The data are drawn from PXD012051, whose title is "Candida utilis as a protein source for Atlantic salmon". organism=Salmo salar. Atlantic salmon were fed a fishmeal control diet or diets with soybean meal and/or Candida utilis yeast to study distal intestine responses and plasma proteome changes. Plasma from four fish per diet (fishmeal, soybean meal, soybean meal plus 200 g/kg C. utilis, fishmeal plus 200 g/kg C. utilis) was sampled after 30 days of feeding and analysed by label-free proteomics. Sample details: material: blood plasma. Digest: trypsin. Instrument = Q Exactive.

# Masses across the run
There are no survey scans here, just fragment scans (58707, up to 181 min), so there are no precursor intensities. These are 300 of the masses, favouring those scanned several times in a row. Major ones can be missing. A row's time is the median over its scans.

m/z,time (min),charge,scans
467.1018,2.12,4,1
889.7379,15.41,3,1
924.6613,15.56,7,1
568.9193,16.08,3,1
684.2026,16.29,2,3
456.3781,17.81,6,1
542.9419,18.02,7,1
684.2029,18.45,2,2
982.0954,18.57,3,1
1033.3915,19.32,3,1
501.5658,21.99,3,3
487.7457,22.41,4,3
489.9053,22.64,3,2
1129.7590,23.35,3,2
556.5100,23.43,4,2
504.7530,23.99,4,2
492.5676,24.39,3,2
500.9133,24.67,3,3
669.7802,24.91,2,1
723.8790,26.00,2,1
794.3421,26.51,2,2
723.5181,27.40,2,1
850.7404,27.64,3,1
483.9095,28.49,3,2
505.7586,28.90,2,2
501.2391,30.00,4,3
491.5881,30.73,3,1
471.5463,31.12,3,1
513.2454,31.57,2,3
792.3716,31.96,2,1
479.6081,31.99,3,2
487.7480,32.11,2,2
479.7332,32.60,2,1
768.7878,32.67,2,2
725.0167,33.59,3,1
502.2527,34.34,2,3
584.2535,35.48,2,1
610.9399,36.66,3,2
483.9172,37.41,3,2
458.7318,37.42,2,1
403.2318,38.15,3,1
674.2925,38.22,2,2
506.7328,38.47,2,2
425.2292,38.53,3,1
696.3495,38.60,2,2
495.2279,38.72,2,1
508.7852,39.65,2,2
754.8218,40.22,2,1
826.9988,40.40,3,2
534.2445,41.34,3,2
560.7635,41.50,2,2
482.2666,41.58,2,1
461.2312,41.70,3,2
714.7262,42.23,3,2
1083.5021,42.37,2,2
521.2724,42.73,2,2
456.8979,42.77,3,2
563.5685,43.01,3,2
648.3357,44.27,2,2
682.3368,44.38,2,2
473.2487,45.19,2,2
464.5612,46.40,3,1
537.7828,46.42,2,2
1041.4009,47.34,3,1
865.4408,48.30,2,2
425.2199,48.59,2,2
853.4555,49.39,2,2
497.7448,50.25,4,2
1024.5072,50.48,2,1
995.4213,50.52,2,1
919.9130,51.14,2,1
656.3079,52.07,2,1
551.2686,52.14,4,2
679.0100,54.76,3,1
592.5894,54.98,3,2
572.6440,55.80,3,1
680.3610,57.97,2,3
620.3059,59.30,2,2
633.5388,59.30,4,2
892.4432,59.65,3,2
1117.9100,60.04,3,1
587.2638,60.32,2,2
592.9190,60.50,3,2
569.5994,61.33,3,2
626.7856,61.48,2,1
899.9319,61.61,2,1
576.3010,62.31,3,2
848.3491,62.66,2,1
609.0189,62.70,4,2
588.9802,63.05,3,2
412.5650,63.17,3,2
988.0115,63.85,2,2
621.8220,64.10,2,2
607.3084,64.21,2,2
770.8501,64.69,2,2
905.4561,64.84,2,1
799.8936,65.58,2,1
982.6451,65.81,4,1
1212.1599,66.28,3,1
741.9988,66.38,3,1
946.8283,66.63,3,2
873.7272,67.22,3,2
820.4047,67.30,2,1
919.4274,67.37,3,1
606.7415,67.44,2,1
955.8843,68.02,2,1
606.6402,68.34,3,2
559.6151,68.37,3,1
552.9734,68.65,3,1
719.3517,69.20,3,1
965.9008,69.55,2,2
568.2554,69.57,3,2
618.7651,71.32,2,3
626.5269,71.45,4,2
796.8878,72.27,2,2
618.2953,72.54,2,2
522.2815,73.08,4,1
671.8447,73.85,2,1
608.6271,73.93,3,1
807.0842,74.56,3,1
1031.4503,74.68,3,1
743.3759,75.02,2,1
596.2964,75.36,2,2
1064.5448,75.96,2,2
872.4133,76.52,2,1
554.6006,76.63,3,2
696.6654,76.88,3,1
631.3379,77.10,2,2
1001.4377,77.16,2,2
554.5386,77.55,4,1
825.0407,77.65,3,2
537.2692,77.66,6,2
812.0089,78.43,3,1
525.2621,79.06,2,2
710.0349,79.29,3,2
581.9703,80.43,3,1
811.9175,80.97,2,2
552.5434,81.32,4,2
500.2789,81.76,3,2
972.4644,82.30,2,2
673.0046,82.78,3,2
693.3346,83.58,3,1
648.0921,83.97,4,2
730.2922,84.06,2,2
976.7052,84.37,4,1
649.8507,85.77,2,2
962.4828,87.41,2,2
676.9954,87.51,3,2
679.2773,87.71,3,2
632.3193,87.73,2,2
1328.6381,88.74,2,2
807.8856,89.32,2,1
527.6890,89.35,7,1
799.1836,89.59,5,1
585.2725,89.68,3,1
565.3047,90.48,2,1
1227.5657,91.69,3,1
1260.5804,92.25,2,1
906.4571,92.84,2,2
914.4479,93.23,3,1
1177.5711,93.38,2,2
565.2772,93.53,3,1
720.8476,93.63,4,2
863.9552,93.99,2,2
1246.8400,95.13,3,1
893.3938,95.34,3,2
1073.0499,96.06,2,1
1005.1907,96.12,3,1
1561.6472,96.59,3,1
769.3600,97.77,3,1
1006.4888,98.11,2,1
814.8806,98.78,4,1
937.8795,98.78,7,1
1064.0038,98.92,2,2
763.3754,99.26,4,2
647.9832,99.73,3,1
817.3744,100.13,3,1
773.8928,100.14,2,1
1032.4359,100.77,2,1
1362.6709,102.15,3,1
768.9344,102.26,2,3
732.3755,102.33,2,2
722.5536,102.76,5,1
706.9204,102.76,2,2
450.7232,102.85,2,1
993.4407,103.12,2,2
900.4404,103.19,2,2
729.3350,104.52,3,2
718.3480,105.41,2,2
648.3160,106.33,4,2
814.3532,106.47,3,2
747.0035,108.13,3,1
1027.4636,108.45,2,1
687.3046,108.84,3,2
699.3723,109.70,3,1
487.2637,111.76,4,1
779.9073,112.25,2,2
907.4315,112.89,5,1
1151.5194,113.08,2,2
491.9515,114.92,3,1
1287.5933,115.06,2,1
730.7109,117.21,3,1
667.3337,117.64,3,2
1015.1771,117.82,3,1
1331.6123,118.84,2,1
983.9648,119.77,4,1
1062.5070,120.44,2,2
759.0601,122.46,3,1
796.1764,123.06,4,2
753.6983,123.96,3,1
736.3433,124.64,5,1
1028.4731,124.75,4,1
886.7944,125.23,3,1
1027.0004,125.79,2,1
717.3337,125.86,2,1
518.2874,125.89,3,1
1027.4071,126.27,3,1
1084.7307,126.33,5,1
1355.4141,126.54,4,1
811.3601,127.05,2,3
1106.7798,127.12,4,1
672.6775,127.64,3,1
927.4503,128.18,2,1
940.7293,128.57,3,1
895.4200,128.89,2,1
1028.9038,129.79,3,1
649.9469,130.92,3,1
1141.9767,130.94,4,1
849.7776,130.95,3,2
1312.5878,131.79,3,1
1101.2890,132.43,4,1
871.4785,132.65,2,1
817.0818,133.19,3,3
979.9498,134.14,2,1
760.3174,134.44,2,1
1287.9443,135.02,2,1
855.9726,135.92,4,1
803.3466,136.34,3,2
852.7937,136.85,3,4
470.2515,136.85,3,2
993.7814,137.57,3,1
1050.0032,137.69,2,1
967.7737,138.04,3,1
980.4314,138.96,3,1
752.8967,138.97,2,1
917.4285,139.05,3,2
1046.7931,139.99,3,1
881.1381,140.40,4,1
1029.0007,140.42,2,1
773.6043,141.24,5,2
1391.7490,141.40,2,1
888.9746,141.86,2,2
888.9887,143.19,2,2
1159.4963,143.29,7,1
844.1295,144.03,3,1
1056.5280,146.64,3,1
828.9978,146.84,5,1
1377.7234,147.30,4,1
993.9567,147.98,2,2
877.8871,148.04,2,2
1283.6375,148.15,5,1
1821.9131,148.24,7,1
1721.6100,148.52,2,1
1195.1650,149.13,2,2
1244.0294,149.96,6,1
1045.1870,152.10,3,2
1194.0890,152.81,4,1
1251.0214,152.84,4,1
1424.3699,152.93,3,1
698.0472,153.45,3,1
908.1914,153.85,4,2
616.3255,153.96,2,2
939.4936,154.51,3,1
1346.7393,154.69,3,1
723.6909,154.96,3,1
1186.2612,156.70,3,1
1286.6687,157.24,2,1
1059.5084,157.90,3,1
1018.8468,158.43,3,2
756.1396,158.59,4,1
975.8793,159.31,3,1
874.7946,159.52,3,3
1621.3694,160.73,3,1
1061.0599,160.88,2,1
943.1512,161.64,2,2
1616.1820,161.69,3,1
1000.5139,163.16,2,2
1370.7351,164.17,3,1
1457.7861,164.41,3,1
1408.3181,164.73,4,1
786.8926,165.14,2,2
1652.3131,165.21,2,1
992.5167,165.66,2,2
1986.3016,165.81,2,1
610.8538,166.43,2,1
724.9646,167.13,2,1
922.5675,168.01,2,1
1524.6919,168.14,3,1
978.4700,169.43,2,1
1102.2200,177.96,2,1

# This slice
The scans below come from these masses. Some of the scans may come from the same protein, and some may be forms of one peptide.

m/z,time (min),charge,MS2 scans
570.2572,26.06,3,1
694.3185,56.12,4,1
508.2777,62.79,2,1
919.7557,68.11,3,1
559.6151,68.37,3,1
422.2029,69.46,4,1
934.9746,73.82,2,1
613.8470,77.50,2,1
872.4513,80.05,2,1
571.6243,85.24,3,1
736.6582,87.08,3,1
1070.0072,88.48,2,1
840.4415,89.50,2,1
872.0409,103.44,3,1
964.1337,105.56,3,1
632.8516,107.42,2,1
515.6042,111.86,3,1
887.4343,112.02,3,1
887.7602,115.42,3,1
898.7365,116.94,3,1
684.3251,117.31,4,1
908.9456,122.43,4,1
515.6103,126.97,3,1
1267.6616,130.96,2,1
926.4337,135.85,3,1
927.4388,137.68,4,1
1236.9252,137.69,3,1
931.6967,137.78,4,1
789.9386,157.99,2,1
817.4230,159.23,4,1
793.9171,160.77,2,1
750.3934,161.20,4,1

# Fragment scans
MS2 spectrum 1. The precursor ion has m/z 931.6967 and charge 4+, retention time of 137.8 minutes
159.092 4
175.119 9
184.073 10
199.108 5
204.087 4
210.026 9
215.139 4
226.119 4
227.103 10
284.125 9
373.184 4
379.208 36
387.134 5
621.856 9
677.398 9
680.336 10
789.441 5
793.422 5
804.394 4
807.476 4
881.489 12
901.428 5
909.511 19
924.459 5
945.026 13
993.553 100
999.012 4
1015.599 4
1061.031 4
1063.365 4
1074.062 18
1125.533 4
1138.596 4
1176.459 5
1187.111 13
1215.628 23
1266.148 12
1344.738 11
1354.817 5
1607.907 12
Hits:
1. WVDDEC(cam)EEITGP(ox)EC(cam)PAGFIRPPLIMLSVDGFR selected as M+2, probability 65%
2. W(ox)VDDEC(cam)EEITGPEC(cam)PAGFIRPPLIMLSVDGFR selected as M+2, probability 25%
Explained peaks (best match):
159.092 4 imm(W)
175.119 9 y1
184.073 10 ?
199.108 5 ?
204.087 4 ?
210.026 9 ?
215.139 4 internal-IT
226.119 4 internal-PAG
227.103 10 ?
284.125 9 ?
373.184 4 a3
379.208 36 y3
387.134 5 internal-EC(cam)P
621.856 9 ?
677.398 9 ?
680.336 10 y6
789.441 5 ?
793.422 5 y7
804.394 4 ?
807.476 4 ?
881.489 12 ?
901.428 5 ?
909.511 19 y16²⁺
924.459 5 y8
945.026 13 y17²⁺
993.553 100 y18²⁺
999.012 4 ?
1015.599 4 ?
1061.031 4 ?
1063.365 4 b8
1074.062 18 ?
1125.533 4 ?
1138.596 4 ?
1176.459 5 b9
1187.111 13 ?
1215.628 23 ?
1266.148 12 ?
1344.738 11 y12
1354.817 5 ?
1607.907 12 ?

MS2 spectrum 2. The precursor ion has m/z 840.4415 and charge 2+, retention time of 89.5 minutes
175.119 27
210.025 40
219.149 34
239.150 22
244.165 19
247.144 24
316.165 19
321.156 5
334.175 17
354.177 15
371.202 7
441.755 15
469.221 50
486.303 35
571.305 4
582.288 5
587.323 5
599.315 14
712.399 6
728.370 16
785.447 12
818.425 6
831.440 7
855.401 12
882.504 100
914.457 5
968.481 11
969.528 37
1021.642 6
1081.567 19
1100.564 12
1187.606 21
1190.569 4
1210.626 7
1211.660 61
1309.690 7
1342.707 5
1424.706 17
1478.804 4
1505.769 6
Hits:
1. VRDVEILTGLDMYR, probability 99%
Explained peaks:
175.119 27 y1
210.025 40 ?
219.149 34 ?
239.150 22 b2-NH3
244.165 19 ?
247.144 24 ?
316.165 19 ?
321.156 5 y2-NH3
334.175 17 ?
354.177 15 b3-NH3
371.202 7 b3
441.755 15 ?
469.221 50 y3
486.303 35 ?
571.305 4 ?
582.288 5 b5-NH3
587.323 5 ?
599.315 14 b5
712.399 6 b6
728.370 16 ?
785.447 12 ?
818.425 6 ?
831.440 7 p-H2O²⁺
855.401 12 y7
882.504 100 ?
914.457 5 ?
968.481 11 y8
969.528 37 ?
1021.642 6 ?
1081.567 19 y9
1100.564 12 ?
1187.606 21 ?
1190.569 4 ?
1210.626 7 y10
1211.660 61 b11
1309.690 7 y11
1342.707 5 b12
1424.706 17 y12
1478.804 4 ?
1505.769 6 b13

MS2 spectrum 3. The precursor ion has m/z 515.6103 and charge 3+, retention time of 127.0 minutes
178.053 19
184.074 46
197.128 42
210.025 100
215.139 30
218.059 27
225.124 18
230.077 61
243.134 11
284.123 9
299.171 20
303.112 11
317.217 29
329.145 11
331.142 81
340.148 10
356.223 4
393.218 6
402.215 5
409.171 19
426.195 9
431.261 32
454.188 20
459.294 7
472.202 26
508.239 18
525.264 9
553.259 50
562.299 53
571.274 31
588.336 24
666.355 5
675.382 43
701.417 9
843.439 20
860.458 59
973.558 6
Hits:
1. EIDNVIGQLMNGLK selected as M+1, probability 99%
Explained peaks:
178.053 19 ?
184.074 46 ?
197.128 42 ?
210.025 100 ?
215.139 30 a2
218.059 27 ?
225.124 18 b2-H2O
230.077 61 internal-DN
243.134 11 b2
284.123 9 ?
299.171 20 internal-IGQ
303.112 11 internal-MNG
317.217 29 y3
329.145 11 internal-DNV
331.142 81 ?
340.148 10 b3-H2O
356.223 4 ?
393.218 6 ?
402.215 5 ?
409.171 19 ?
426.195 9 ?
431.261 32 y4
454.188 20 b4-H2O
459.294 7 ?
472.202 26 b4
508.239 18 ?
525.264 9 ?
553.259 50 b5-H2O
562.299 53 y5
571.274 31 b5
588.336 24 ?
666.355 5 ?
675.382 43 y6
701.417 9 ?
843.439 20 y8-NH3
860.458 59 y8
973.558 6 y9

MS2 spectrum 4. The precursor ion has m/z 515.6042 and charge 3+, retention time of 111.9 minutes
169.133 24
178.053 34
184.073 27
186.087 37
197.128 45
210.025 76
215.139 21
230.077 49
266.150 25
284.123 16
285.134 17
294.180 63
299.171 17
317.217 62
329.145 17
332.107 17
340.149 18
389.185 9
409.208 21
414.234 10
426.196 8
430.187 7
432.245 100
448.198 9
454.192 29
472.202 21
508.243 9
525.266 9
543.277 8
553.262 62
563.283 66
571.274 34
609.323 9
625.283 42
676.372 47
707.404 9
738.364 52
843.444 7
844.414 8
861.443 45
Hits:
1. EIDNVIGQLMN(deam)GLK, probability 99%
Explained peaks:
169.133 24 ?
178.053 34 ?
184.073 27 ?
186.087 37 internal-GQ
197.128 45 ?
210.025 76 ?
215.139 21 a2
230.077 49 internal-DN
266.150 25 ?
284.123 16 ?
285.134 17 ?
294.180 63 ?
299.171 17 internal-IGQ
317.217 62 y3
329.145 17 internal-DNV
332.107 17 ?
340.149 18 b3-H2O
389.185 9 ?
409.208 21 ?
414.234 10 y4-H2O
426.196 8 ?
430.187 7 ?
432.245 100 y4
448.198 9 ?
454.192 29 b4-H2O
472.202 21 b4
508.243 9 ?
525.266 9 ?
543.277 8 a5
553.262 62 b5-H2O
563.283 66 y5
571.274 34 b5
609.323 9 ?
625.283 42 ?
676.372 47 y6
707.404 9 ?
738.364 52 ?
843.444 7 ?
844.414 8 y8-NH3
861.443 45 y8

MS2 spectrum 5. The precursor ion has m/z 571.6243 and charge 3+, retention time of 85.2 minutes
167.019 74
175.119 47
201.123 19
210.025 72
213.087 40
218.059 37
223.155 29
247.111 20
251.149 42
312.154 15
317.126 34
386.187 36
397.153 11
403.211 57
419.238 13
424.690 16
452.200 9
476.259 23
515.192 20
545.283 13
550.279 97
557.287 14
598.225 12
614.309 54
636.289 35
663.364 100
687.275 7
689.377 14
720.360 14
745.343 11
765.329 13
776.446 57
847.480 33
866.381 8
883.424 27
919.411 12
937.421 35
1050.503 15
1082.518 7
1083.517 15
Hits:
1. HLPAGC(cam)ETALLFPMR, probability 99%
Explained peaks:
167.019 74 ?
175.119 47 y1
201.123 19 ?
210.025 72 ?
213.087 40 ?
218.059 37 internal-GC(cam)
223.155 29 a2
247.111 20 ?
251.149 42 b2
312.154 15 ?
317.126 34 ?
386.187 36 y3-NH3
397.153 11 ?
403.211 57 y3
419.238 13 b4
424.690 16 b8-H2O²⁺
452.200 9 ?
476.259 23 b5
515.192 20 internal-PAGC(cam)E
545.283 13 ?
550.279 97 y4
557.287 14 ?
598.225 12 ?
614.309 54 ?
636.289 35 b6
663.364 100 y5
687.275 7 ?
689.377 14 ?
720.360 14 ?
745.343 11 ?
765.329 13 b7
776.446 57 y6
847.480 33 y7
866.381 8 b8
883.424 27 ?
919.411 12 b9-H2O
937.421 35 b9
1050.503 15 b10
1082.518 7 ?
1083.517 15 ?

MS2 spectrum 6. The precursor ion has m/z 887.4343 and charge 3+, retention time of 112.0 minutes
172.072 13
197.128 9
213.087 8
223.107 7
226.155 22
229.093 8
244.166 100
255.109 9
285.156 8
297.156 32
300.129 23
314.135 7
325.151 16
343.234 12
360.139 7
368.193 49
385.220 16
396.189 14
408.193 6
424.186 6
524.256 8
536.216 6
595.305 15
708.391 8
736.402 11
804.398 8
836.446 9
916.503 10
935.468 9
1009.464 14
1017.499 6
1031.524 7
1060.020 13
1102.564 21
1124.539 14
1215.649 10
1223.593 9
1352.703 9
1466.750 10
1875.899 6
Hits:
1. AGNGLESYTMAVNHLADLTTEEVPK, probability 90%
Explained peaks:
172.072 13 internal-GN
197.128 9 internal-VP
213.087 8 ?
223.107 7 ?
226.155 22 y2-H2O
229.093 8 internal-GNG
244.166 100 y2
255.109 9 ?
285.156 8 internal-NGL
297.156 32 ?
300.129 23 b4
314.135 7 ?
325.151 16 ?
343.234 12 y3
360.139 7 internal-TEE
368.193 49 ?
385.220 16 ?
396.189 14 b5-NH3
408.193 6 ?
424.186 6 ?
524.256 8 ?
536.216 6 ?
595.305 15 ?
708.391 8 ?
736.402 11 ?
804.398 8 ?
836.446 9 ?
916.503 10 y8
935.468 9 ?
1009.464 14 ?
1017.499 6 ?
1031.524 7 y9
1060.020 13 y19²⁺
1102.564 21 y10
1124.539 14 y20²⁺
1215.649 10 y11
1223.593 9 ?
1352.703 9 y12
1466.750 10 y13
1875.899 6 ?

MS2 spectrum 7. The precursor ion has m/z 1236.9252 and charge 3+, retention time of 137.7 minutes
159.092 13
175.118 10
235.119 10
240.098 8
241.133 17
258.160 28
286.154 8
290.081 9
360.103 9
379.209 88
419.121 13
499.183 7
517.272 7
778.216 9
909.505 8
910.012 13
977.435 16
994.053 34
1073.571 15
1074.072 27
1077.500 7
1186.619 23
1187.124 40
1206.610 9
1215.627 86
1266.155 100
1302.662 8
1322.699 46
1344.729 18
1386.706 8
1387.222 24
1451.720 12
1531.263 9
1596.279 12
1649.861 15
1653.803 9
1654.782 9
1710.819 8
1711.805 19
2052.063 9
Hits:
1. WVDDEC(cam)EEITGPEC(cam)PAGFIRPPLIMLSVDGFR selected as M+3, probability 90%
Explained peaks:
159.092 13 imm(W)
175.118 10 y1
235.119 10 ?
240.098 8 ?
241.133 17 ?
258.160 28 a2
286.154 8 b2
290.081 9 ?
360.103 9 internal-DDE
379.209 88 y3
419.121 13 internal-EC(cam)E
499.183 7 ?
517.272 7 ?
778.216 9 ?
909.505 8 y16²⁺
910.012 13 y16²⁺ isotope
977.435 16 ?
994.053 34 ?
1073.571 15 y19²⁺
1074.072 27 y19²⁺ isotope
1077.500 7 ?
1186.619 23 y21²⁺
1187.124 40 y21²⁺ isotope
1206.610 9 y22-NH3²⁺
1215.627 86 ?
1266.155 100 ?
1302.662 8 ?
1322.699 46 ?
1344.729 18 y12
1386.706 8 y25²⁺
1387.222 24 ?
1451.720 12 ?
1531.263 9 y27²⁺
1596.279 12 ?
1649.861 15 ?
1653.803 9 ?
1654.782 9 ?
1710.819 8 y30²⁺
1711.805 19 ?
2052.063 9 ?

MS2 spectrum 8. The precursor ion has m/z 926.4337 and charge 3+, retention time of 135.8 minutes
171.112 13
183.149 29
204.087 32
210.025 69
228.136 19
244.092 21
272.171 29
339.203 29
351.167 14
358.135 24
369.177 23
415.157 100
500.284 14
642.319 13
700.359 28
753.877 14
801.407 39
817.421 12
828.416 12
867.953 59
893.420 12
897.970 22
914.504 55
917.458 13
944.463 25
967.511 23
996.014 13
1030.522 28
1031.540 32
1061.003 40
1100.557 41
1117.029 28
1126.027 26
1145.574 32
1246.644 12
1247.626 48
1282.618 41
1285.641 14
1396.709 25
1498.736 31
Hits:
1. (carb)-AENGLESFTMGVNHFADLTAEEVPR, probability 85%
2. another sequence or form, probability 15%
Explained peaks:
171.112 13 internal-GL
183.149 29 ?
204.087 32 ?
210.025 69 ?
228.136 19 ?
244.092 21 b2
272.171 29 y2
339.203 29 ?
351.167 14 ?
358.135 24 b3
369.177 23 ?
415.157 100 b4
500.284 14 y4
642.319 13 ?
700.359 28 y6
753.877 14 ?
801.407 39 y7
817.421 12 ?
828.416 12 ?
867.953 59 ?
893.420 12 y16²⁺
897.970 22 ?
914.504 55 y8
917.458 13 ?
944.463 25 ?
967.511 23 ?
996.014 13 ?
1030.522 28 ?
1031.540 32 ?
1061.003 40 y19²⁺
1100.557 41 y10
1117.029 28 y20-NH3²⁺
1126.027 26 ?
1145.574 32 ?
1246.644 12 ?
1247.626 48 y11
1282.618 41 ?
1285.641 14 ?
1396.709 25 ?
1498.736 31 y13

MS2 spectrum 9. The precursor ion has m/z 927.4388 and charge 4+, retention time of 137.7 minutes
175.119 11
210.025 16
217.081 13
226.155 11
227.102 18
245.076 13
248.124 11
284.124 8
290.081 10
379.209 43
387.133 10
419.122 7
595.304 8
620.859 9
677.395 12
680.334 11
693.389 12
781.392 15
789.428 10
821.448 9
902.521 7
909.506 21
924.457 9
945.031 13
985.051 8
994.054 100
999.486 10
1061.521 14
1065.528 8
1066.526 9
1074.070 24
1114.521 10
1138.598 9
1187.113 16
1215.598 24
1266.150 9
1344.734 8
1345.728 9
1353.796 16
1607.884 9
Hits: no peptide assigned

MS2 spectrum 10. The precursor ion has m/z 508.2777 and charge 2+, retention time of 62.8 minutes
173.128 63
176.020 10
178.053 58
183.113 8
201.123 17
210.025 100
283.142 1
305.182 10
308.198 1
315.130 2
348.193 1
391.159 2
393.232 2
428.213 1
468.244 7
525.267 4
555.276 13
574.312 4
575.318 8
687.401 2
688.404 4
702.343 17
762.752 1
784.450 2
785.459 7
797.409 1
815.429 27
Hits:
1. TVLFSYGTK, probability 99%
Explained peaks:
173.128 63 a2
176.020 10 ?
178.053 58 ?
183.113 8 b2-H2O
201.123 17 b2
210.025 100 ?
283.142 1 ?
305.182 10 y3
308.198 1 ?
315.130 2 ?
348.193 1 internal-LFS
391.159 2 ?
393.232 2 ?
428.213 1 ?
468.244 7 y4
525.267 4 ?
555.276 13 y5
574.312 4 ?
575.318 8 ?
687.401 2 ?
688.404 4 ?
702.343 17 y6
762.752 1 ?
784.450 2 ?
785.459 7 ?
797.409 1 ?
815.429 27 y7

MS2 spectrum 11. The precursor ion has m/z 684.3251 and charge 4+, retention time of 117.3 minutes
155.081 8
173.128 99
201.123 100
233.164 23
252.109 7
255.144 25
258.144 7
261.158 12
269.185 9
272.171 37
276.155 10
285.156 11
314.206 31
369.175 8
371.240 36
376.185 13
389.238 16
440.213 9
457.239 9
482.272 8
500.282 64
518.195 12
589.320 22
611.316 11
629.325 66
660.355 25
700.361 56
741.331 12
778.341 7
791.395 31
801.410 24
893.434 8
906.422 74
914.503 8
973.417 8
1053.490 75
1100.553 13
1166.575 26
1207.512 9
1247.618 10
Against scan 8, this peptide measures about 43.01 Da lighter. Shared peaks include that scan's y2, y4, y6, y7, y8, y10, y11 and y16²⁺.
Hits:
1. AENGLESFTMGVNHFADLTAEEVPR, probability 90%
Explained peaks:
155.081 8 ?
173.128 99 ?
201.123 100 ?
233.164 23 ?
252.109 7 internal-NH
255.144 25 y2-NH3
258.144 7 ?
261.158 12 ?
269.185 9 ?
272.171 37 y2
276.155 10 ?
285.156 11 internal-NGL
314.206 31 ?
369.175 8 ?
371.240 36 y3
376.185 13 ?
389.238 16 ?
440.213 9 ?
457.239 9 ?
482.272 8 y4-H2O
500.282 64 y4
518.195 12 ?
589.320 22 ?
611.316 11 y5-H2O
629.325 66 y5
660.355 25 ?
700.361 56 y6
741.331 12 ?
778.341 7 ?
791.395 31 ?
801.410 24 y7
893.434 8 y16²⁺
906.422 74 ?
914.503 8 y8
973.417 8 ?
1053.490 75 b20²⁺
1100.553 13 y10
1166.575 26 ?
1207.512 9 ?
1247.618 10 y11

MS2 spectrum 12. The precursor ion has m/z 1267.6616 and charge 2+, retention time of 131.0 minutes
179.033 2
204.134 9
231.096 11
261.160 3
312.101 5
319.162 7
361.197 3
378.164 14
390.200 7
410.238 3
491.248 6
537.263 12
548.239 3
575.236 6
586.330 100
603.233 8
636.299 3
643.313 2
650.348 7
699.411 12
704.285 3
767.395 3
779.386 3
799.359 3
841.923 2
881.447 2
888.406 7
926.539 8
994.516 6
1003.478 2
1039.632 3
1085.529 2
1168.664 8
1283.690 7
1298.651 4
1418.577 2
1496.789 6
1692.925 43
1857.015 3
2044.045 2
Hits:
1. TEFLSTYPVNVDEINLIPGSLGR, probability 99%
Explained peaks:
179.033 2 ?
204.134 9 ?
231.096 11 b2
261.160 3 internal-FL
312.101 5 ?
319.162 7 ?
361.197 3 ?
378.164 14 b3
390.200 7 internal-EFL
410.238 3 internal-PVNV
491.248 6 b4
537.263 12 ?
548.239 3 ?
575.236 6 ?
586.330 100 y6
603.233 8 ?
636.299 3 ?
643.313 2 ?
650.348 7 ?
699.411 12 y7
704.285 3 ?
767.395 3 ?
779.386 3 ?
799.359 3 ?
841.923 2 ?
881.447 2 ?
888.406 7 ?
926.539 8 y9
994.516 6 ?
1003.478 2 ?
1039.632 3 ?
1085.529 2 ?
1168.664 8 y11
1283.690 7 y12
1298.651 4 ?
1418.577 2 ?
1496.789 6 y14
1692.925 43 y16
1857.015 3 ?
2044.045 2 y19

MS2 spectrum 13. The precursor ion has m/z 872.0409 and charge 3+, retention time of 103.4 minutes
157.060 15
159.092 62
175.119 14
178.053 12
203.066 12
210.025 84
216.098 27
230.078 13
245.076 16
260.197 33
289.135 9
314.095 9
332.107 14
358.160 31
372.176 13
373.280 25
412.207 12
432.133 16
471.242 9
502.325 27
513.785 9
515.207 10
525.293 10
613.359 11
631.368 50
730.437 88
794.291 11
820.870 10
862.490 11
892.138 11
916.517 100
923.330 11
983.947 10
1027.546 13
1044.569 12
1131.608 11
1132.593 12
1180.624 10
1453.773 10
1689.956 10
Hits:
1. SDNDESC(cam)KSSEDESQWVEELLK, probability 99%
Explained peaks:
157.060 15 ?
159.092 62 imm(W)
175.119 14 ?
178.053 12 ?
203.066 12 b2
210.025 84 ?
216.098 27 internal-SQ
230.078 13 internal-DN
245.076 16 internal-DE
260.197 33 y2
289.135 9 internal-C(cam)K
314.095 9 ?
332.107 14 internal-DES
358.160 31 internal-VEE
372.176 13 internal-EEL
373.280 25 y3
412.207 12 ?
432.133 16 b4
471.242 9 ?
502.325 27 y4
513.785 9 y8-H2O²⁺
515.207 10 ?
525.293 10 ?
613.359 11 y5-H2O
631.368 50 y5
730.437 88 y6
794.291 11 ?
820.870 10 ?
862.490 11 ?
892.138 11 ?
916.517 100 y7
923.330 11 ?
983.947 10 ?
1027.546 13 y8-NH3
1044.569 12 y8
1131.608 11 y9
1132.593 12 ?
1180.624 10 ?
1453.773 10 ?
1689.956 10 ?

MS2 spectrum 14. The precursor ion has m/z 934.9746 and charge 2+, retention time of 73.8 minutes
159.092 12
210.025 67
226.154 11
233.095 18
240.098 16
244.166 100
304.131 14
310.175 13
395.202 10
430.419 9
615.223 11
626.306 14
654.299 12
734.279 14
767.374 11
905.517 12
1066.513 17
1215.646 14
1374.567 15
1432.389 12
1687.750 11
Hits:
1. TMAVNHLADLTTEEVPK, probability 90%
Explained peaks:
159.092 12 ?
210.025 67 ?
226.154 11 y2-H2O
233.095 18 b2
240.098 16 ?
244.166 100 y2
304.131 14 b3
310.175 13 ?
395.202 10 ?
430.419 9 ?
615.223 11 ?
626.306 14 b12-NH3²⁺
654.299 12 b6
734.279 14 ?
767.374 11 b7
905.517 12 ?
1066.513 17 ?
1215.646 14 y11
1374.567 15 ?
1432.389 12 ?
1687.750 11 ?

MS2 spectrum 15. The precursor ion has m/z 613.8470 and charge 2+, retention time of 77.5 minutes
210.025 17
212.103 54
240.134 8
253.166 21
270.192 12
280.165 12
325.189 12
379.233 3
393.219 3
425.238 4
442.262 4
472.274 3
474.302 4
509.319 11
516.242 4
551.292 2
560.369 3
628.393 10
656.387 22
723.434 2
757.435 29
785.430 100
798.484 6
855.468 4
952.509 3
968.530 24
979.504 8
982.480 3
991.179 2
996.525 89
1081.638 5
Hits:
1. IRPAAFEPNIV, probability 99%
Explained peaks:
210.025 17 ?
212.103 54 internal-PN
240.134 8 internal-PAA
253.166 21 b2-NH3
270.192 12 b2
280.165 12 ?
325.189 12 internal-PNI
379.233 3 ?
393.219 3 b7²⁺
425.238 4 y4-NH3
442.262 4 y4
472.274 3 ?
474.302 4 ?
509.319 11 b5
516.242 4 internal-PAAFE
551.292 2 ?
560.369 3 ?
628.393 10 a6
656.387 22 b6
723.434 2 ?
757.435 29 a7
785.430 100 b7
798.484 6 ?
855.468 4 ?
952.509 3 ?
968.530 24 a9
979.504 8 b9-NH3
982.480 3 ?
991.179 2 ?
996.525 89 b9
1081.638 5 ?

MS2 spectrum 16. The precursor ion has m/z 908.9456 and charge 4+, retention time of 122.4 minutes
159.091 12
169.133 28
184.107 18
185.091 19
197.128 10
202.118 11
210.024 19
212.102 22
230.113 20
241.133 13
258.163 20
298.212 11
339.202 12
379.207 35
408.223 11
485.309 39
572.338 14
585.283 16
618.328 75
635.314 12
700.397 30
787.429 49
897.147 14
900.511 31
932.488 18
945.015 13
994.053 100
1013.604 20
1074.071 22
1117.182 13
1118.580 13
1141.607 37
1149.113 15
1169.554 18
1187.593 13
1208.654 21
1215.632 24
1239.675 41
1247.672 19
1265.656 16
Hits:
1. WVDGEC(cam)KDITGPEC(cam)PAGFIRPPLIMLSVDGFR, probability 60%
2. another sequence or form, probability 40%
Explained peaks:
159.091 12 imm(W)
169.133 28 ?
184.107 18 ?
185.091 19 ?
197.128 10 ?
202.118 11 ?
210.024 19 ?
212.102 22 ?
230.113 20 ?
241.133 13 ?
258.163 20 a2
298.212 11 ?
339.202 12 ?
379.207 35 y3
408.223 11 ?
485.309 39 ?
572.338 14 ?
585.283 16 ?
618.328 75 ?
635.314 12 ?
700.397 30 ?
787.429 49 ?
897.147 14 ?
900.511 31 y16-H2O²⁺
932.488 18 ?
945.015 13 y17²⁺
994.053 100 ?
1013.604 20 ?
1074.071 22 ?
1117.182 13 ?
1118.580 13 ?
1141.607 37 ?
1149.113 15 ?
1169.554 18 ?
1187.593 13 ?
1208.654 21 ?
1215.632 24 ?
1239.675 41 ?
1247.672 19 y11
1265.656 16 y23²⁺

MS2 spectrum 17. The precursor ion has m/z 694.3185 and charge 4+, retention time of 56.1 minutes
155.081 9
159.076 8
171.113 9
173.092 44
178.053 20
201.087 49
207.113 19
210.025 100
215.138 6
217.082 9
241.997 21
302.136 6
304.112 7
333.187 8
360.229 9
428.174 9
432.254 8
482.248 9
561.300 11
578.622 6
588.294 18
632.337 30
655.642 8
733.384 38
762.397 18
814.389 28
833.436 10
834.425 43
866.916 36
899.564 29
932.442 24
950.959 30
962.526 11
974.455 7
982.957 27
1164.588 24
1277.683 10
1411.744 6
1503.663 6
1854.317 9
Hits:
1. AETGSESFTMGM(ox)NHLSDKTTAEVTGR selected as M+1, probability 90%
2. AETGSESFTMGMNH(ox)LSDKTTAEVTGR selected as M+1, probability 5%
Explained peaks (best match):
155.081 9 ?
159.076 8 internal-TG
171.113 9 ?
173.092 44 a2
178.053 20 ?
201.087 49 b2
207.113 19 ?
210.025 100 ?
215.138 6 ?
217.082 9 internal-SE
241.997 21 ?
302.136 6 b3
304.112 7 internal-SES
333.187 8 y3
360.229 9 ?
428.174 9 b5-H2O
432.254 8 y4
482.248 9 ?
561.300 11 y5
578.622 6 ?
588.294 18 ?
632.337 30 y6
655.642 8 y18³⁺
733.384 38 y7
762.397 18 ?
814.389 28 ?
833.436 10 ?
834.425 43 y8
866.916 36 y16²⁺
899.564 29 ?
932.442 24 y17²⁺
950.959 30 y18-CH4SO²⁺
962.526 11 y9
974.455 7 y18-NH3²⁺
982.957 27 y18²⁺
1164.588 24 y11
1277.683 10 y12
1411.744 6 ?
1503.663 6 ?
1854.317 9 ?

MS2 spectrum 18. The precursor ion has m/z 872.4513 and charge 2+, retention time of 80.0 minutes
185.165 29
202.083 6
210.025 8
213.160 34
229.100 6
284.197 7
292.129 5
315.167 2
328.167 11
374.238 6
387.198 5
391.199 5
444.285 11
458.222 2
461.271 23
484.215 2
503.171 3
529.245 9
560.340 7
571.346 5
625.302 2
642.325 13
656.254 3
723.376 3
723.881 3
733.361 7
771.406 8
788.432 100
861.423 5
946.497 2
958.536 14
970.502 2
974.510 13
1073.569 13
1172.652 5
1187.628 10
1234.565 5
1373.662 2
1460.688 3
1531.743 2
Hits:
1. VLASGENDGIPMVSNIK, probability 99%
Explained peaks:
185.165 29 a2
202.083 6 internal-SN
210.025 8 ?
213.160 34 b2
229.100 6 internal-PM
284.197 7 b3
292.129 5 ?
315.167 2 internal-SNI
328.167 11 internal-PMV
374.238 6 y3
387.198 5 ?
391.199 5 ?
444.285 11 ?
458.222 2 ?
461.271 23 y4
484.215 2 ?
503.171 3 ?
529.245 9 internal-PMVSN
560.340 7 y5
571.346 5 ?
625.302 2 ?
642.325 13 internal-PMVSNI
656.254 3 ?
723.376 3 ?
723.881 3 ?
733.361 7 ?
771.406 8 y7-NH3
788.432 100 y7
861.423 5 ?
946.497 2 ?
958.536 14 y9
970.502 2 ?
974.510 13 ?
1073.569 13 y10
1172.652 5 ?
1187.628 10 ?
1234.565 5 ?
1373.662 2 y13
1460.688 3 y14
1531.743 2 y15

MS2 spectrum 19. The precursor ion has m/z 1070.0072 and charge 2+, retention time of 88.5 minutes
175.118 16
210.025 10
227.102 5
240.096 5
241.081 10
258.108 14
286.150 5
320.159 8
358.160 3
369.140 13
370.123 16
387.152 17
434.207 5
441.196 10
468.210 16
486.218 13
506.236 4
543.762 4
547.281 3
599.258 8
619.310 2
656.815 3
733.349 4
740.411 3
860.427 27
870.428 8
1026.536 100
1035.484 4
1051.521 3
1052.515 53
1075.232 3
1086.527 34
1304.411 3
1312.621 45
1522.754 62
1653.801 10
Hits:
1. QEEVMPLPEPEPVTEC(cam)VR, probability 90%
Explained peaks:
175.118 16 y1
210.025 10 ?
227.102 5 internal-PE
240.096 5 b2-H2O
241.081 10 b2-NH3
258.108 14 b2
286.150 5 ?
320.159 8 ?
358.160 3 internal-EEV
369.140 13 b3-H2O
370.123 16 b3-NH3
387.152 17 b3
434.207 5 ?
441.196 10 ?
468.210 16 b4-H2O
486.218 13 b4
506.236 4 ?
543.762 4 y9²⁺
547.281 3 ?
599.258 8 b5-H2O
619.310 2 ?
656.815 3 y11²⁺
733.349 4 ?
740.411 3 ?
860.427 27 y7
870.428 8 ?
1026.536 100 ?
1035.484 4 b9-H2O
1051.521 3 ?
1052.515 53 ?
1075.232 3 ?
1086.527 34 y9
1304.411 3 ?
1312.621 45 y11
1522.754 62 y13
1653.801 10 y14

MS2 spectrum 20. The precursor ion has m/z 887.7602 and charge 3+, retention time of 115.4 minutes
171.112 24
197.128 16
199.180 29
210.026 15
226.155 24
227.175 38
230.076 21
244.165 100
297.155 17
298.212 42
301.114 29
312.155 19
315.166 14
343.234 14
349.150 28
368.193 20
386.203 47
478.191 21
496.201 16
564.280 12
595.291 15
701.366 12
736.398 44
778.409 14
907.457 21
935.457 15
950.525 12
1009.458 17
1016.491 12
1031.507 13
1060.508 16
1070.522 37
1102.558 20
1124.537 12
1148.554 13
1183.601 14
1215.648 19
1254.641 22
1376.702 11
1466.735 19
Compared with scan 6, the neutral mass is about 0.98 Da heavier. Recurring here: that scan's y2, y3, y9, y10, y11, y13 and y20²⁺. Shifted by that mass: scan 6's b4 to 301.114.
Hits:
1. AGN(deam)GLESYTMAVNHLADLTTEEVPK, probability 85%
2. another sequence or form, probability 15%
Explained peaks:
171.112 24 ?
197.128 16 ?
199.180 29 ?
210.026 15 ?
226.155 24 y2-H2O
227.175 38 ?
230.076 21 internal-GN(deam)G
244.165 100 y2
297.155 17 ?
298.212 42 ?
301.114 29 b4
312.155 19 ?
315.166 14 ?
343.234 14 y3
349.150 28 ?
368.193 20 ?
386.203 47 ?
478.191 21 ?
496.201 16 ?
564.280 12 ?
595.291 15 ?
701.366 12 ?
736.398 44 ?
778.409 14 ?
907.457 21 ?
935.457 15 ?
950.525 12 ?
1009.458 17 ?
1016.491 12 y18²⁺
1031.507 13 y9
1060.508 16 ?
1070.522 37 ?
1102.558 20 y10
1124.537 12 y20²⁺
1148.554 13 ?
1183.601 14 ?
1215.648 19 y11
1254.641 22 ?
1376.702 11 ?
1466.735 19 y13

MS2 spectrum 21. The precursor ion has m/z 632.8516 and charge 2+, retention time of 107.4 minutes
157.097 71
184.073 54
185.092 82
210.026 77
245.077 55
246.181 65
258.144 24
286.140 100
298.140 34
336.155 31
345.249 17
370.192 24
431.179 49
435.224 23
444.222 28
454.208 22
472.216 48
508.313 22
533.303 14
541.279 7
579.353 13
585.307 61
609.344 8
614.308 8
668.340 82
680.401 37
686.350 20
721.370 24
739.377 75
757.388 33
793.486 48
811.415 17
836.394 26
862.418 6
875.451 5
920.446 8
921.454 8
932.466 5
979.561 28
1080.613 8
Hits:
1. PSTWLTAYVVK, probability 99%
Explained peaks:
157.097 71 a2
184.073 54 ?
185.092 82 b2
210.026 77 ?
245.077 55 ?
246.181 65 y2
258.144 24 a3
286.140 100 b3
298.140 34 ?
336.155 31 internal-TAY
345.249 17 y3
370.192 24 ?
431.179 49 ?
435.224 23 internal-TAYV
444.222 28 a4
454.208 22 b4-H2O
472.216 48 b4
508.313 22 y4
533.303 14 ?
541.279 7 ?
579.353 13 y5
585.307 61 b5
609.344 8 ?
614.308 8 ?
668.340 82 b6-H2O
680.401 37 y6
686.350 20 b6
721.370 24 ?
739.377 75 b7-H2O
757.388 33 b7
793.486 48 y7
811.415 17 ?
836.394 26 ?
862.418 6 ?
875.451 5 ?
920.446 8 b8
921.454 8 b8 isotope
932.466 5 ?
979.561 28 y8
1080.613 8 y9

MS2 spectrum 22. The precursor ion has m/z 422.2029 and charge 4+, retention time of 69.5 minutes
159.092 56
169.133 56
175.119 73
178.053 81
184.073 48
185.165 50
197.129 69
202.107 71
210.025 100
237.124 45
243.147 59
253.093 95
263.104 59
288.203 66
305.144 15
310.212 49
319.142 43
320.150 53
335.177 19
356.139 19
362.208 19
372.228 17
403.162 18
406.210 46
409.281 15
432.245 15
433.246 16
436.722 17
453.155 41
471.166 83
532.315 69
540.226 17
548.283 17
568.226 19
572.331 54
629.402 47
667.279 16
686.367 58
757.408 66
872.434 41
Hits:
1. SMHDPVFDANFHLR, probability 99%
Explained peaks:
159.092 56 ?
169.133 56 ?
175.119 73 y1
178.053 81 ?
184.073 48 ?
185.165 50 ?
197.129 69 ?
202.107 71 ?
210.025 100 ?
237.124 45 ?
243.147 59 ?
253.093 95 ?
263.104 59 ?
288.203 66 y2
305.144 15 ?
310.212 49 ?
319.142 43 ?
320.150 53 ?
335.177 19 y5-NH3²⁺
356.139 19 b3
362.208 19 ?
372.228 17 ?
403.162 18 ?
406.210 46 ?
409.281 15 ?
432.245 15 ?
433.246 16 ?
436.722 17 y7²⁺
453.155 41 b4-H2O
471.166 83 b4
532.315 69 ?
540.226 17 a5
548.283 17 ?
568.226 19 b5
572.331 54 y4
629.402 47 ?
667.279 16 b6
686.367 58 y5
757.408 66 y6
872.434 41 y7

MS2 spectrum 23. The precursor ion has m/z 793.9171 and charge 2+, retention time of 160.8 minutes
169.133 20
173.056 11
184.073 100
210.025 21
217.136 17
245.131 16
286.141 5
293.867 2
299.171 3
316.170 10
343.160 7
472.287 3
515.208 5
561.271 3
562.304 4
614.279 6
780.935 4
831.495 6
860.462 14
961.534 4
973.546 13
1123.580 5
Hits:
1. (carb)-EIDNVIGQLMNGLK, probability 40%
2. another sequence or form, probability 60%
Explained peaks:
169.133 20 ?
173.056 11 b1
184.073 100 ?
210.025 21 ?
217.136 17 ?
245.131 16 ?
286.141 5 b2
293.867 2 ?
299.171 3 internal-IGQ
316.170 10 ?
343.160 7 internal-IDN
472.287 3 ?
515.208 5 b4
561.271 3 ?
562.304 4 y5
614.279 6 b5
780.935 4 ?
831.495 6 ?
860.462 14 y8
961.534 4 ?
973.546 13 y9
1123.580 5 ?

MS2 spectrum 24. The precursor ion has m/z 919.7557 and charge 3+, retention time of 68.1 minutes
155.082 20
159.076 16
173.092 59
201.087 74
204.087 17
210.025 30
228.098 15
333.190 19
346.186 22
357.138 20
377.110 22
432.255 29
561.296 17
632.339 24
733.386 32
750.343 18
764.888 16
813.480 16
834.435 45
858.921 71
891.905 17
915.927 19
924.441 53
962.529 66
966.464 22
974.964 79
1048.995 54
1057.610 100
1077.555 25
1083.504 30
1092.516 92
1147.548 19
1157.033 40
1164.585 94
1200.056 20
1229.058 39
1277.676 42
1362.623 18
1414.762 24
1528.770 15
Hits:
1. AETGSESFTMGMNHLSDKTTAEVTGR, probability 99%
Explained peaks:
155.082 20 ?
159.076 16 internal-TG
173.092 59 a2
201.087 74 b2
204.087 17 ?
210.025 30 ?
228.098 15 ?
333.190 19 y3
346.186 22 ?
357.138 20 ?
377.110 22 ?
432.255 29 y4
561.296 17 y5
632.339 24 y6
733.386 32 y7
750.343 18 ?
764.888 16 y14²⁺
813.480 16 ?
834.435 45 y8
858.921 71 y16²⁺
891.905 17 ?
915.927 19 y17-NH3²⁺
924.441 53 y17²⁺
962.529 66 y9
966.464 22 y18-NH3²⁺
974.964 79 y18²⁺
1048.995 54 ?
1057.610 100 ?
1077.555 25 y10
1083.504 30 y20-NH3²⁺
1092.516 92 ?
1147.548 19 y11-NH3
1157.033 40 ?
1164.585 94 y11
1200.056 20 y22²⁺
1229.058 39 ?
1277.676 42 y12
1362.623 18 ?
1414.762 24 ?
1528.770 15 y14

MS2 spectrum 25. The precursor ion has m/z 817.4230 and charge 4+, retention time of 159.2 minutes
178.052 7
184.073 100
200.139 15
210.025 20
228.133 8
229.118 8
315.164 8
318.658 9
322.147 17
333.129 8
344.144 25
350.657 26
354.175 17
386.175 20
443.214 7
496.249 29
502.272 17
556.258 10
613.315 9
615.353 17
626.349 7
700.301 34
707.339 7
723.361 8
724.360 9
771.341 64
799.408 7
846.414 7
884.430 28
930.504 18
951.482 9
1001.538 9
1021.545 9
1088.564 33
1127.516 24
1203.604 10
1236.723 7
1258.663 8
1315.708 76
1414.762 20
Hits: not identified
Seems to contain ions of: HGSTIM(ox)GAIGNAVGLIDDLVGGLSALSDLHAFK, 4+, precursor 817.18. Ions: b5 496.249, b8 771.341, b9 884.430, y8 930.504, y9 1001.538, y13 1315.708, y14 1414.762

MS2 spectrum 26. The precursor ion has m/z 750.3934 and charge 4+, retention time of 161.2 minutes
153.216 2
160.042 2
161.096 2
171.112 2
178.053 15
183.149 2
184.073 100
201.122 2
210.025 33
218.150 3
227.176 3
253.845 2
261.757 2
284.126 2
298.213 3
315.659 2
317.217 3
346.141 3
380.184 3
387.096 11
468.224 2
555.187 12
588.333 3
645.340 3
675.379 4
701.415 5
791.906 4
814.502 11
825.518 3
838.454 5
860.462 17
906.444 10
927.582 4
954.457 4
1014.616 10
Hits:
1. LGPFSNELDNPLREIDNVIGQLMNGLK selected as M+2, probability 40%
2. LGPFSN(deam)ELDNPLREIDNVIGQLMNGLK selected as M+1, probability 5%
3. LGPFSNELDN(deam)PLREIDNVIGQLMNGLK selected as M+1, probability 5%
4. another sequence or form, probability 50%
Explained peaks (best match):
153.216 2 ?
160.042 2 ?
161.096 2 ?
171.112 2 b2
178.053 15 ?
183.149 2 ?
184.073 100 ?
201.122 2 ?
210.025 33 ?
218.150 3 ?
227.176 3 ?
253.845 2 ?
261.757 2 ?
284.126 2 ?
298.213 3 ?
315.659 2 ?
317.217 3 y3
346.141 3 ?
380.184 3 ?
387.096 11 ?
468.224 2 ?
555.187 12 ?
588.333 3 ?
645.340 3 ?
675.379 4 y6
701.415 5 ?
791.906 4 ?
814.502 11 ?
825.518 3 ?
838.454 5 ?
860.462 17 y8
906.444 10 ?
927.582 4 ?
954.457 4 b17-NH3²⁺
1014.616 10 ?

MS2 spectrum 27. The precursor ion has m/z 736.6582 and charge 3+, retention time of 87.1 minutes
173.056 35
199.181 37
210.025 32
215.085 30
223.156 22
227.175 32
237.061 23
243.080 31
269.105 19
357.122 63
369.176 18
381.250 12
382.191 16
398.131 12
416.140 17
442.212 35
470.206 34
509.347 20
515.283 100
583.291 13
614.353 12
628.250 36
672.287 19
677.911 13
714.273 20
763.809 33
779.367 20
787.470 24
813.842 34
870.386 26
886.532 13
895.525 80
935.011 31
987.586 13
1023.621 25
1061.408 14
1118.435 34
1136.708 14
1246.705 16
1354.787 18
Hits:
1. C(pyrocam)VNIIVVGDHGMEEAHC(cam)ER, probability 75%
2. another sequence or form, probability 25%
Explained peaks:
173.056 35 ?
199.181 37 ?
210.025 32 ?
215.085 30 a2
223.156 22 ?
227.175 32 ?
237.061 23 ?
243.080 31 b2
269.105 19 ?
357.122 63 b3
369.176 18 ?
381.250 12 ?
382.191 16 ?
398.131 12 ?
416.140 17 ?
442.212 35 a4
470.206 34 b4
509.347 20 ?
515.283 100 ?
583.291 13 b5
614.353 12 ?
628.250 36 y10²⁺
672.287 19 y5
677.911 13 ?
714.273 20 y12²⁺
763.809 33 y13²⁺
779.367 20 ?
787.470 24 ?
813.842 34 ?
870.386 26 ?
886.532 13 ?
895.525 80 ?
935.011 31 ?
987.586 13 ?
1023.621 25 ?
1061.408 14 y8
1118.435 34 y9
1136.708 14 ?
1246.705 16 ?
1354.787 18 ?

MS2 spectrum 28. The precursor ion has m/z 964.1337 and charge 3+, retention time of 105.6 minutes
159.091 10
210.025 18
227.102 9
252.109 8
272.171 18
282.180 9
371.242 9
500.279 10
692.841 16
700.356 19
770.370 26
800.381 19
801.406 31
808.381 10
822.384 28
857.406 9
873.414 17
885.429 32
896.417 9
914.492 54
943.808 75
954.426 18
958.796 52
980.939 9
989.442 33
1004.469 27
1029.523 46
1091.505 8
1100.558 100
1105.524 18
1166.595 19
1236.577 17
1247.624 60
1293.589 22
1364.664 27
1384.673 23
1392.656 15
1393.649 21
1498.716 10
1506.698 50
Compared with scan 11, the neutral mass is about 156.11 Da heavier. Recurring here: scan 11's y2, y3, y4, y6, y7, y8, y10 and y11.
Hits:
1. RAENGLESFTMGVNHFADLTAEEVPR, probability 99%
Explained peaks:
159.091 10 ?
210.025 18 ?
227.102 9 ?
252.109 8 internal-NH
272.171 18 y2
282.180 9 ?
371.242 9 y3
500.279 10 y4
692.841 16 y12²⁺
700.356 19 y6
770.370 26 b7
800.381 19 ?
801.406 31 y7
808.381 10 ?
822.384 28 b15²⁺
857.406 9 b8
873.414 17 ?
885.429 32 ?
896.417 9 ?
914.492 54 y8
943.808 75 ?
954.426 18 ?
958.796 52 ?
980.939 9 ?
989.442 33 ?
1004.469 27 b9
1029.523 46 y9
1091.505 8 ?
1100.558 100 y10
1105.524 18 b10
1166.595 19 ?
1236.577 17 b11
1247.624 60 y11
1293.589 22 b12
1364.664 27 a13
1384.673 23 y12
1392.656 15 b13
1393.649 21 b13 isotope
1498.716 10 y13
1506.698 50 b14

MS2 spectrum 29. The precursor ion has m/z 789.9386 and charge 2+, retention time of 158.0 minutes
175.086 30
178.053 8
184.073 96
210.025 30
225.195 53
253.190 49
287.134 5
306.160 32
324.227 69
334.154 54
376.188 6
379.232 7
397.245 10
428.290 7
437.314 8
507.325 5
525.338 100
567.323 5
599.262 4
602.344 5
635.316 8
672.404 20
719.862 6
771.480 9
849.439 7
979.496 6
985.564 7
Hits:
1. FWLFDVVFPPIAK, probability 99%
Explained peaks:
175.086 30 ?
178.053 8 ?
184.073 96 ?
210.025 30 ?
225.195 53 ?
253.190 49 ?
287.134 5 ?
306.160 32 a2
324.227 69 ?
334.154 54 b2
376.188 6 internal-LFD
379.232 7 internal-PPIA
397.245 10 ?
428.290 7 y4
437.314 8 ?
507.325 5 ?
525.338 100 y5
567.323 5 ?
599.262 4 ?
602.344 5 ?
635.316 8 ?
672.404 20 y6
719.862 6 ?
771.480 9 y7
849.439 7 ?
979.496 6 ?
985.564 7 y9

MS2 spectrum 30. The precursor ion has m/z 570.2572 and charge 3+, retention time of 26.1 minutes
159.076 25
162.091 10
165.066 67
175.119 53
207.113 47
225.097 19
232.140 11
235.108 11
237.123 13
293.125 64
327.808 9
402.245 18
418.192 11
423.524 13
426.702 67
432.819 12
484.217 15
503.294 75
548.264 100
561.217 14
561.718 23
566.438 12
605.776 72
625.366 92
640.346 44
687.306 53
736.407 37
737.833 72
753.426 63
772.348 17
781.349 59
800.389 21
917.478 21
Hits:
1. FSTYDKDNDRYER, probability 99%
Explained peaks:
159.076 25 ?
162.091 10 ?
165.066 67 ?
175.119 53 y1
207.113 47 a2
225.097 19 ?
232.140 11 ?
235.108 11 b2
237.123 13 ?
293.125 64 ?
327.808 9 ?
402.245 18 ?
418.192 11 y6-NH3²⁺
423.524 13 ?
426.702 67 y6²⁺
432.819 12 ?
484.217 15 y7²⁺
503.294 75 ?
548.264 100 y8²⁺
561.217 14 ?
561.718 23 ?
566.438 12 ?
605.776 72 y9²⁺
625.366 92 ?
640.346 44 ?
687.306 53 y10²⁺
736.407 37 ?
737.833 72 y11²⁺
753.426 63 ?
772.348 17 y12-H2O²⁺
781.349 59 y12²⁺
800.389 21 ?
917.478 21 ?

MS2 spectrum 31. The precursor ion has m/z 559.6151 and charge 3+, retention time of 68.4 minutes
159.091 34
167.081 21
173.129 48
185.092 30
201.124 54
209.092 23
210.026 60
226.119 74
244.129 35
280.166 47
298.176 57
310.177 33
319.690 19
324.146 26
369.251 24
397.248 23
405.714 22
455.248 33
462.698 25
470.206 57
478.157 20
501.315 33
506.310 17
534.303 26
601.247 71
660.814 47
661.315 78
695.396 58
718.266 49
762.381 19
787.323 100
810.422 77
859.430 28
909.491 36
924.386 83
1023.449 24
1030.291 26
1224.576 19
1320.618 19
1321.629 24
Hits:
1. IDKPSLVHWMC(cam)YK, probability 99%
Explained peaks:
159.091 34 imm(W)
167.081 21 ?
173.129 48 ?
185.092 30 ?
201.124 54 a2
209.092 23 ?
210.026 60 ?
226.119 74 ?
244.129 35 ?
280.166 47 internal-PSL-H2O
298.176 57 internal-PSL
310.177 33 y2
319.690 19 ?
324.146 26 ?
369.251 24 ?
397.248 23 ?
405.714 22 ?
455.248 33 ?
462.698 25 y6²⁺
470.206 57 y3
478.157 20 internal-WMC(cam)
501.315 33 ?
506.310 17 ?
534.303 26 internal-PSLVH
601.247 71 y4
660.814 47 y10²⁺
661.315 78 ?
695.396 58 ?
718.266 49 ?
762.381 19 ?
787.323 100 y5
810.422 77 ?
859.430 28 ?
909.491 36 ?
924.386 83 y6
1023.449 24 y7
1030.291 26 ?
1224.576 19 ?
1320.618 19 y10
1321.629 24 y10 isotope

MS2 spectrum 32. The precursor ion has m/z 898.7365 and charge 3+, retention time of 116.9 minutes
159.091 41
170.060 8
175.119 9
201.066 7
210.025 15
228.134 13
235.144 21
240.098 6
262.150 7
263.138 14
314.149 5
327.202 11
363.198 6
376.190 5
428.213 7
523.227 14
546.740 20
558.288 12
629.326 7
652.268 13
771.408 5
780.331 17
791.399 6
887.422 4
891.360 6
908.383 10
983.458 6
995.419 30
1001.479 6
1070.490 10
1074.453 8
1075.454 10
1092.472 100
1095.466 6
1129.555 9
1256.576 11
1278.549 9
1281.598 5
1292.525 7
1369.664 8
Hits:
1. GNTEMEHIYTEIAQMM(ox)ADQGFMK selected as M+3, probability 20%
2. GNTEMEHIYTEIAQM(ox)MADQGFMK selected as M+3, probability 15%
3. GNTEMEHIYTEIAQMMADQGFM(ox)K selected as M+3, probability 10%
4. another sequence or form, probability 55%
Explained peaks (best match):
159.091 41 ?
170.060 8 ?
175.119 9 ?
201.066 7 ?
210.025 15 ?
228.134 13 ?
235.144 21 ?
240.098 6 ?
262.150 7 ?
263.138 14 ?
314.149 5 ?
327.202 11 ?
363.198 6 ?
376.190 5 ?
428.213 7 ?
523.227 14 ?
546.740 20 ?
558.288 12 ?
629.326 7 ?
652.268 13 ?
771.408 5 ?
780.331 17 ?
791.399 6 ?
887.422 4 ?
891.360 6 ?
908.383 10 ?
983.458 6 ?
995.419 30 ?
1001.479 6 ?
1070.490 10 ?
1074.453 8 y9
1075.454 10 b9
1092.472 100 ?
1095.466 6 ?
1129.555 9 ?
1256.576 11 ?
1278.549 9 ?
1281.598 5 ?
1292.525 7 ?
1369.664 8 ?

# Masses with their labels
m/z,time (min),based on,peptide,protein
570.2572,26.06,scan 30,FSTYDKDNDRYER,fgl1
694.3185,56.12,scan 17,AETGSESFTMGM(ox)NHLSDKTTAEVTGR selected as M+1 (site uncertain),salarin
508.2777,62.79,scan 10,TVLFSYGTK,Pentraxin-related protein PTX3 (A0A1S3T2H8)
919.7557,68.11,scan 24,AETGSESFTMGMNHLSDKTTAEVTGR,salarin
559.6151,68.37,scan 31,IDKPSLVHWMC(cam)YK,lcat
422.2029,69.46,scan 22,SMHDPVFDANFHLR,a variant or close relative of enpp2l
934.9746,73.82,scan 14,TMAVNHLADLTTEEVPK,salarin
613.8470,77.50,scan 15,IRPAAFEPNIV,fgl1
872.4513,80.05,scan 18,VLASGENDGIPMVSNIK,lcat
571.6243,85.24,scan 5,HLPAGC(cam)ETALLFPMR,Pentraxin-related protein PTX3 (A0A1S3T2H8)
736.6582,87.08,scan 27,C(pyrocam)VNIIVVGDHGMEEAHC(cam)ER (uncertain),"enpp2l, if the peptide is right"
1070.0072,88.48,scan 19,QEEVMPLPEPEPVTEC(cam)VR,enpp2l
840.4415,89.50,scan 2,VRDVEILTGLDMYR,enpp2l
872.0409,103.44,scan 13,SDNDESC(cam)KSSEDESQWVEELLK,a variant or close relative of enpp2l
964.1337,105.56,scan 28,RAENGLESFTMGVNHFADLTAEEVPR,salarin
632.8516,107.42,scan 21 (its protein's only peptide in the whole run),PSTWLTAYVVK,"C3 of Bos taurus, a contaminant (rests on one peptide)"
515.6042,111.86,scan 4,EIDNVIGQLMN(deam)GLK,enpp2l
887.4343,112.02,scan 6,AGNGLESYTMAVNHLADLTTEEVPK,salarin
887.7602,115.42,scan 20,AGN(deam)GLESYTMAVNHLADLTTEEVPK,salarin
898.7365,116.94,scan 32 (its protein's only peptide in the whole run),GNTEMEHIYTEIAQMM(ox)ADQGFMK selected as M+3 (only a guess),"Myb-like domain-containing protein (A0A1S3SHB7), if the peptide is right (rests on one peptide)"
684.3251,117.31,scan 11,AENGLESFTMGVNHFADLTAEEVPR,salarin
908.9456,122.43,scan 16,WVDGEC(cam)KDITGPEC(cam)PAGFIRPPLIMLSVDGFR (uncertain),"a variant or close relative of enpp2l, if the peptide is right"
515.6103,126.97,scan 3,EIDNVIGQLMNGLK selected as M+1,enpp2l
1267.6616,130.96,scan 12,TEFLSTYPVNVDEINLIPGSLGR,enpp2l
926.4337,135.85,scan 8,(carb)-AENGLESFTMGVNHFADLTAEEVPR,salarin
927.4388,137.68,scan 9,unknown,-
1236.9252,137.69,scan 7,WVDDEC(cam)EEITGPEC(cam)PAGFIRPPLIMLSVDGFR selected as M+3,enpp2l
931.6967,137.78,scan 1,WVDDEC(cam)EEITGP(ox)EC(cam)PAGFIRPPLIMLSVDGFR selected as M+2 (site uncertain),enpp2l
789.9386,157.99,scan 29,FWLFDVVFPPIAK,a variant or close relative of lcat
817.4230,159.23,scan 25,unknown,-
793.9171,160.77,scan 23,(carb)-EIDNVIGQLMNGLK (only a guess),"enpp2l, if the peptide is right"
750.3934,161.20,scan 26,LGPFSNELDNPLREIDNVIGQLMNGLK selected as M+2 (only a guess),"enpp2l, if the peptide is right"

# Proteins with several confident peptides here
- Scans 1, 2, 3, 4, 7, 12, 13, 19 and 22: 7 peptides of Ectonucleotide pyrophosphatase/phosphodiesterase family member 2 (enpp2l, A0ABM3E2E4) or of its close relatives. Scans 16, 23, 26 and 27 may belong here too.
- Scans 5 and 10: 2 peptides of Pentraxin-related protein PTX3 (LOC106613249, A0A1S3T2H8). These scans cover residues 234-248 and 282-290 of its 457 residues.
- Scans 6, 8, 11, 14, 17, 20, 24 and 28: 5 peptides of Cystein proteinase inhibitor protein salarin (salarin, Q70SU8). These scans cover residues 72-96, 235-260 and 311-336 of its 342 residues.
- Scans 15 and 30: 2 peptides of Fibrinogen-like protein 1 (fgl1, A0A1S3SVF8). These scans cover residues 231-243 and 299-309 of its 309 residues.
- Scans 18, 29 and 31: 3 peptides of Phosphatidylcholine-sterol acyltransferase (lcat, A0A1S3KMB6) or of its close relatives.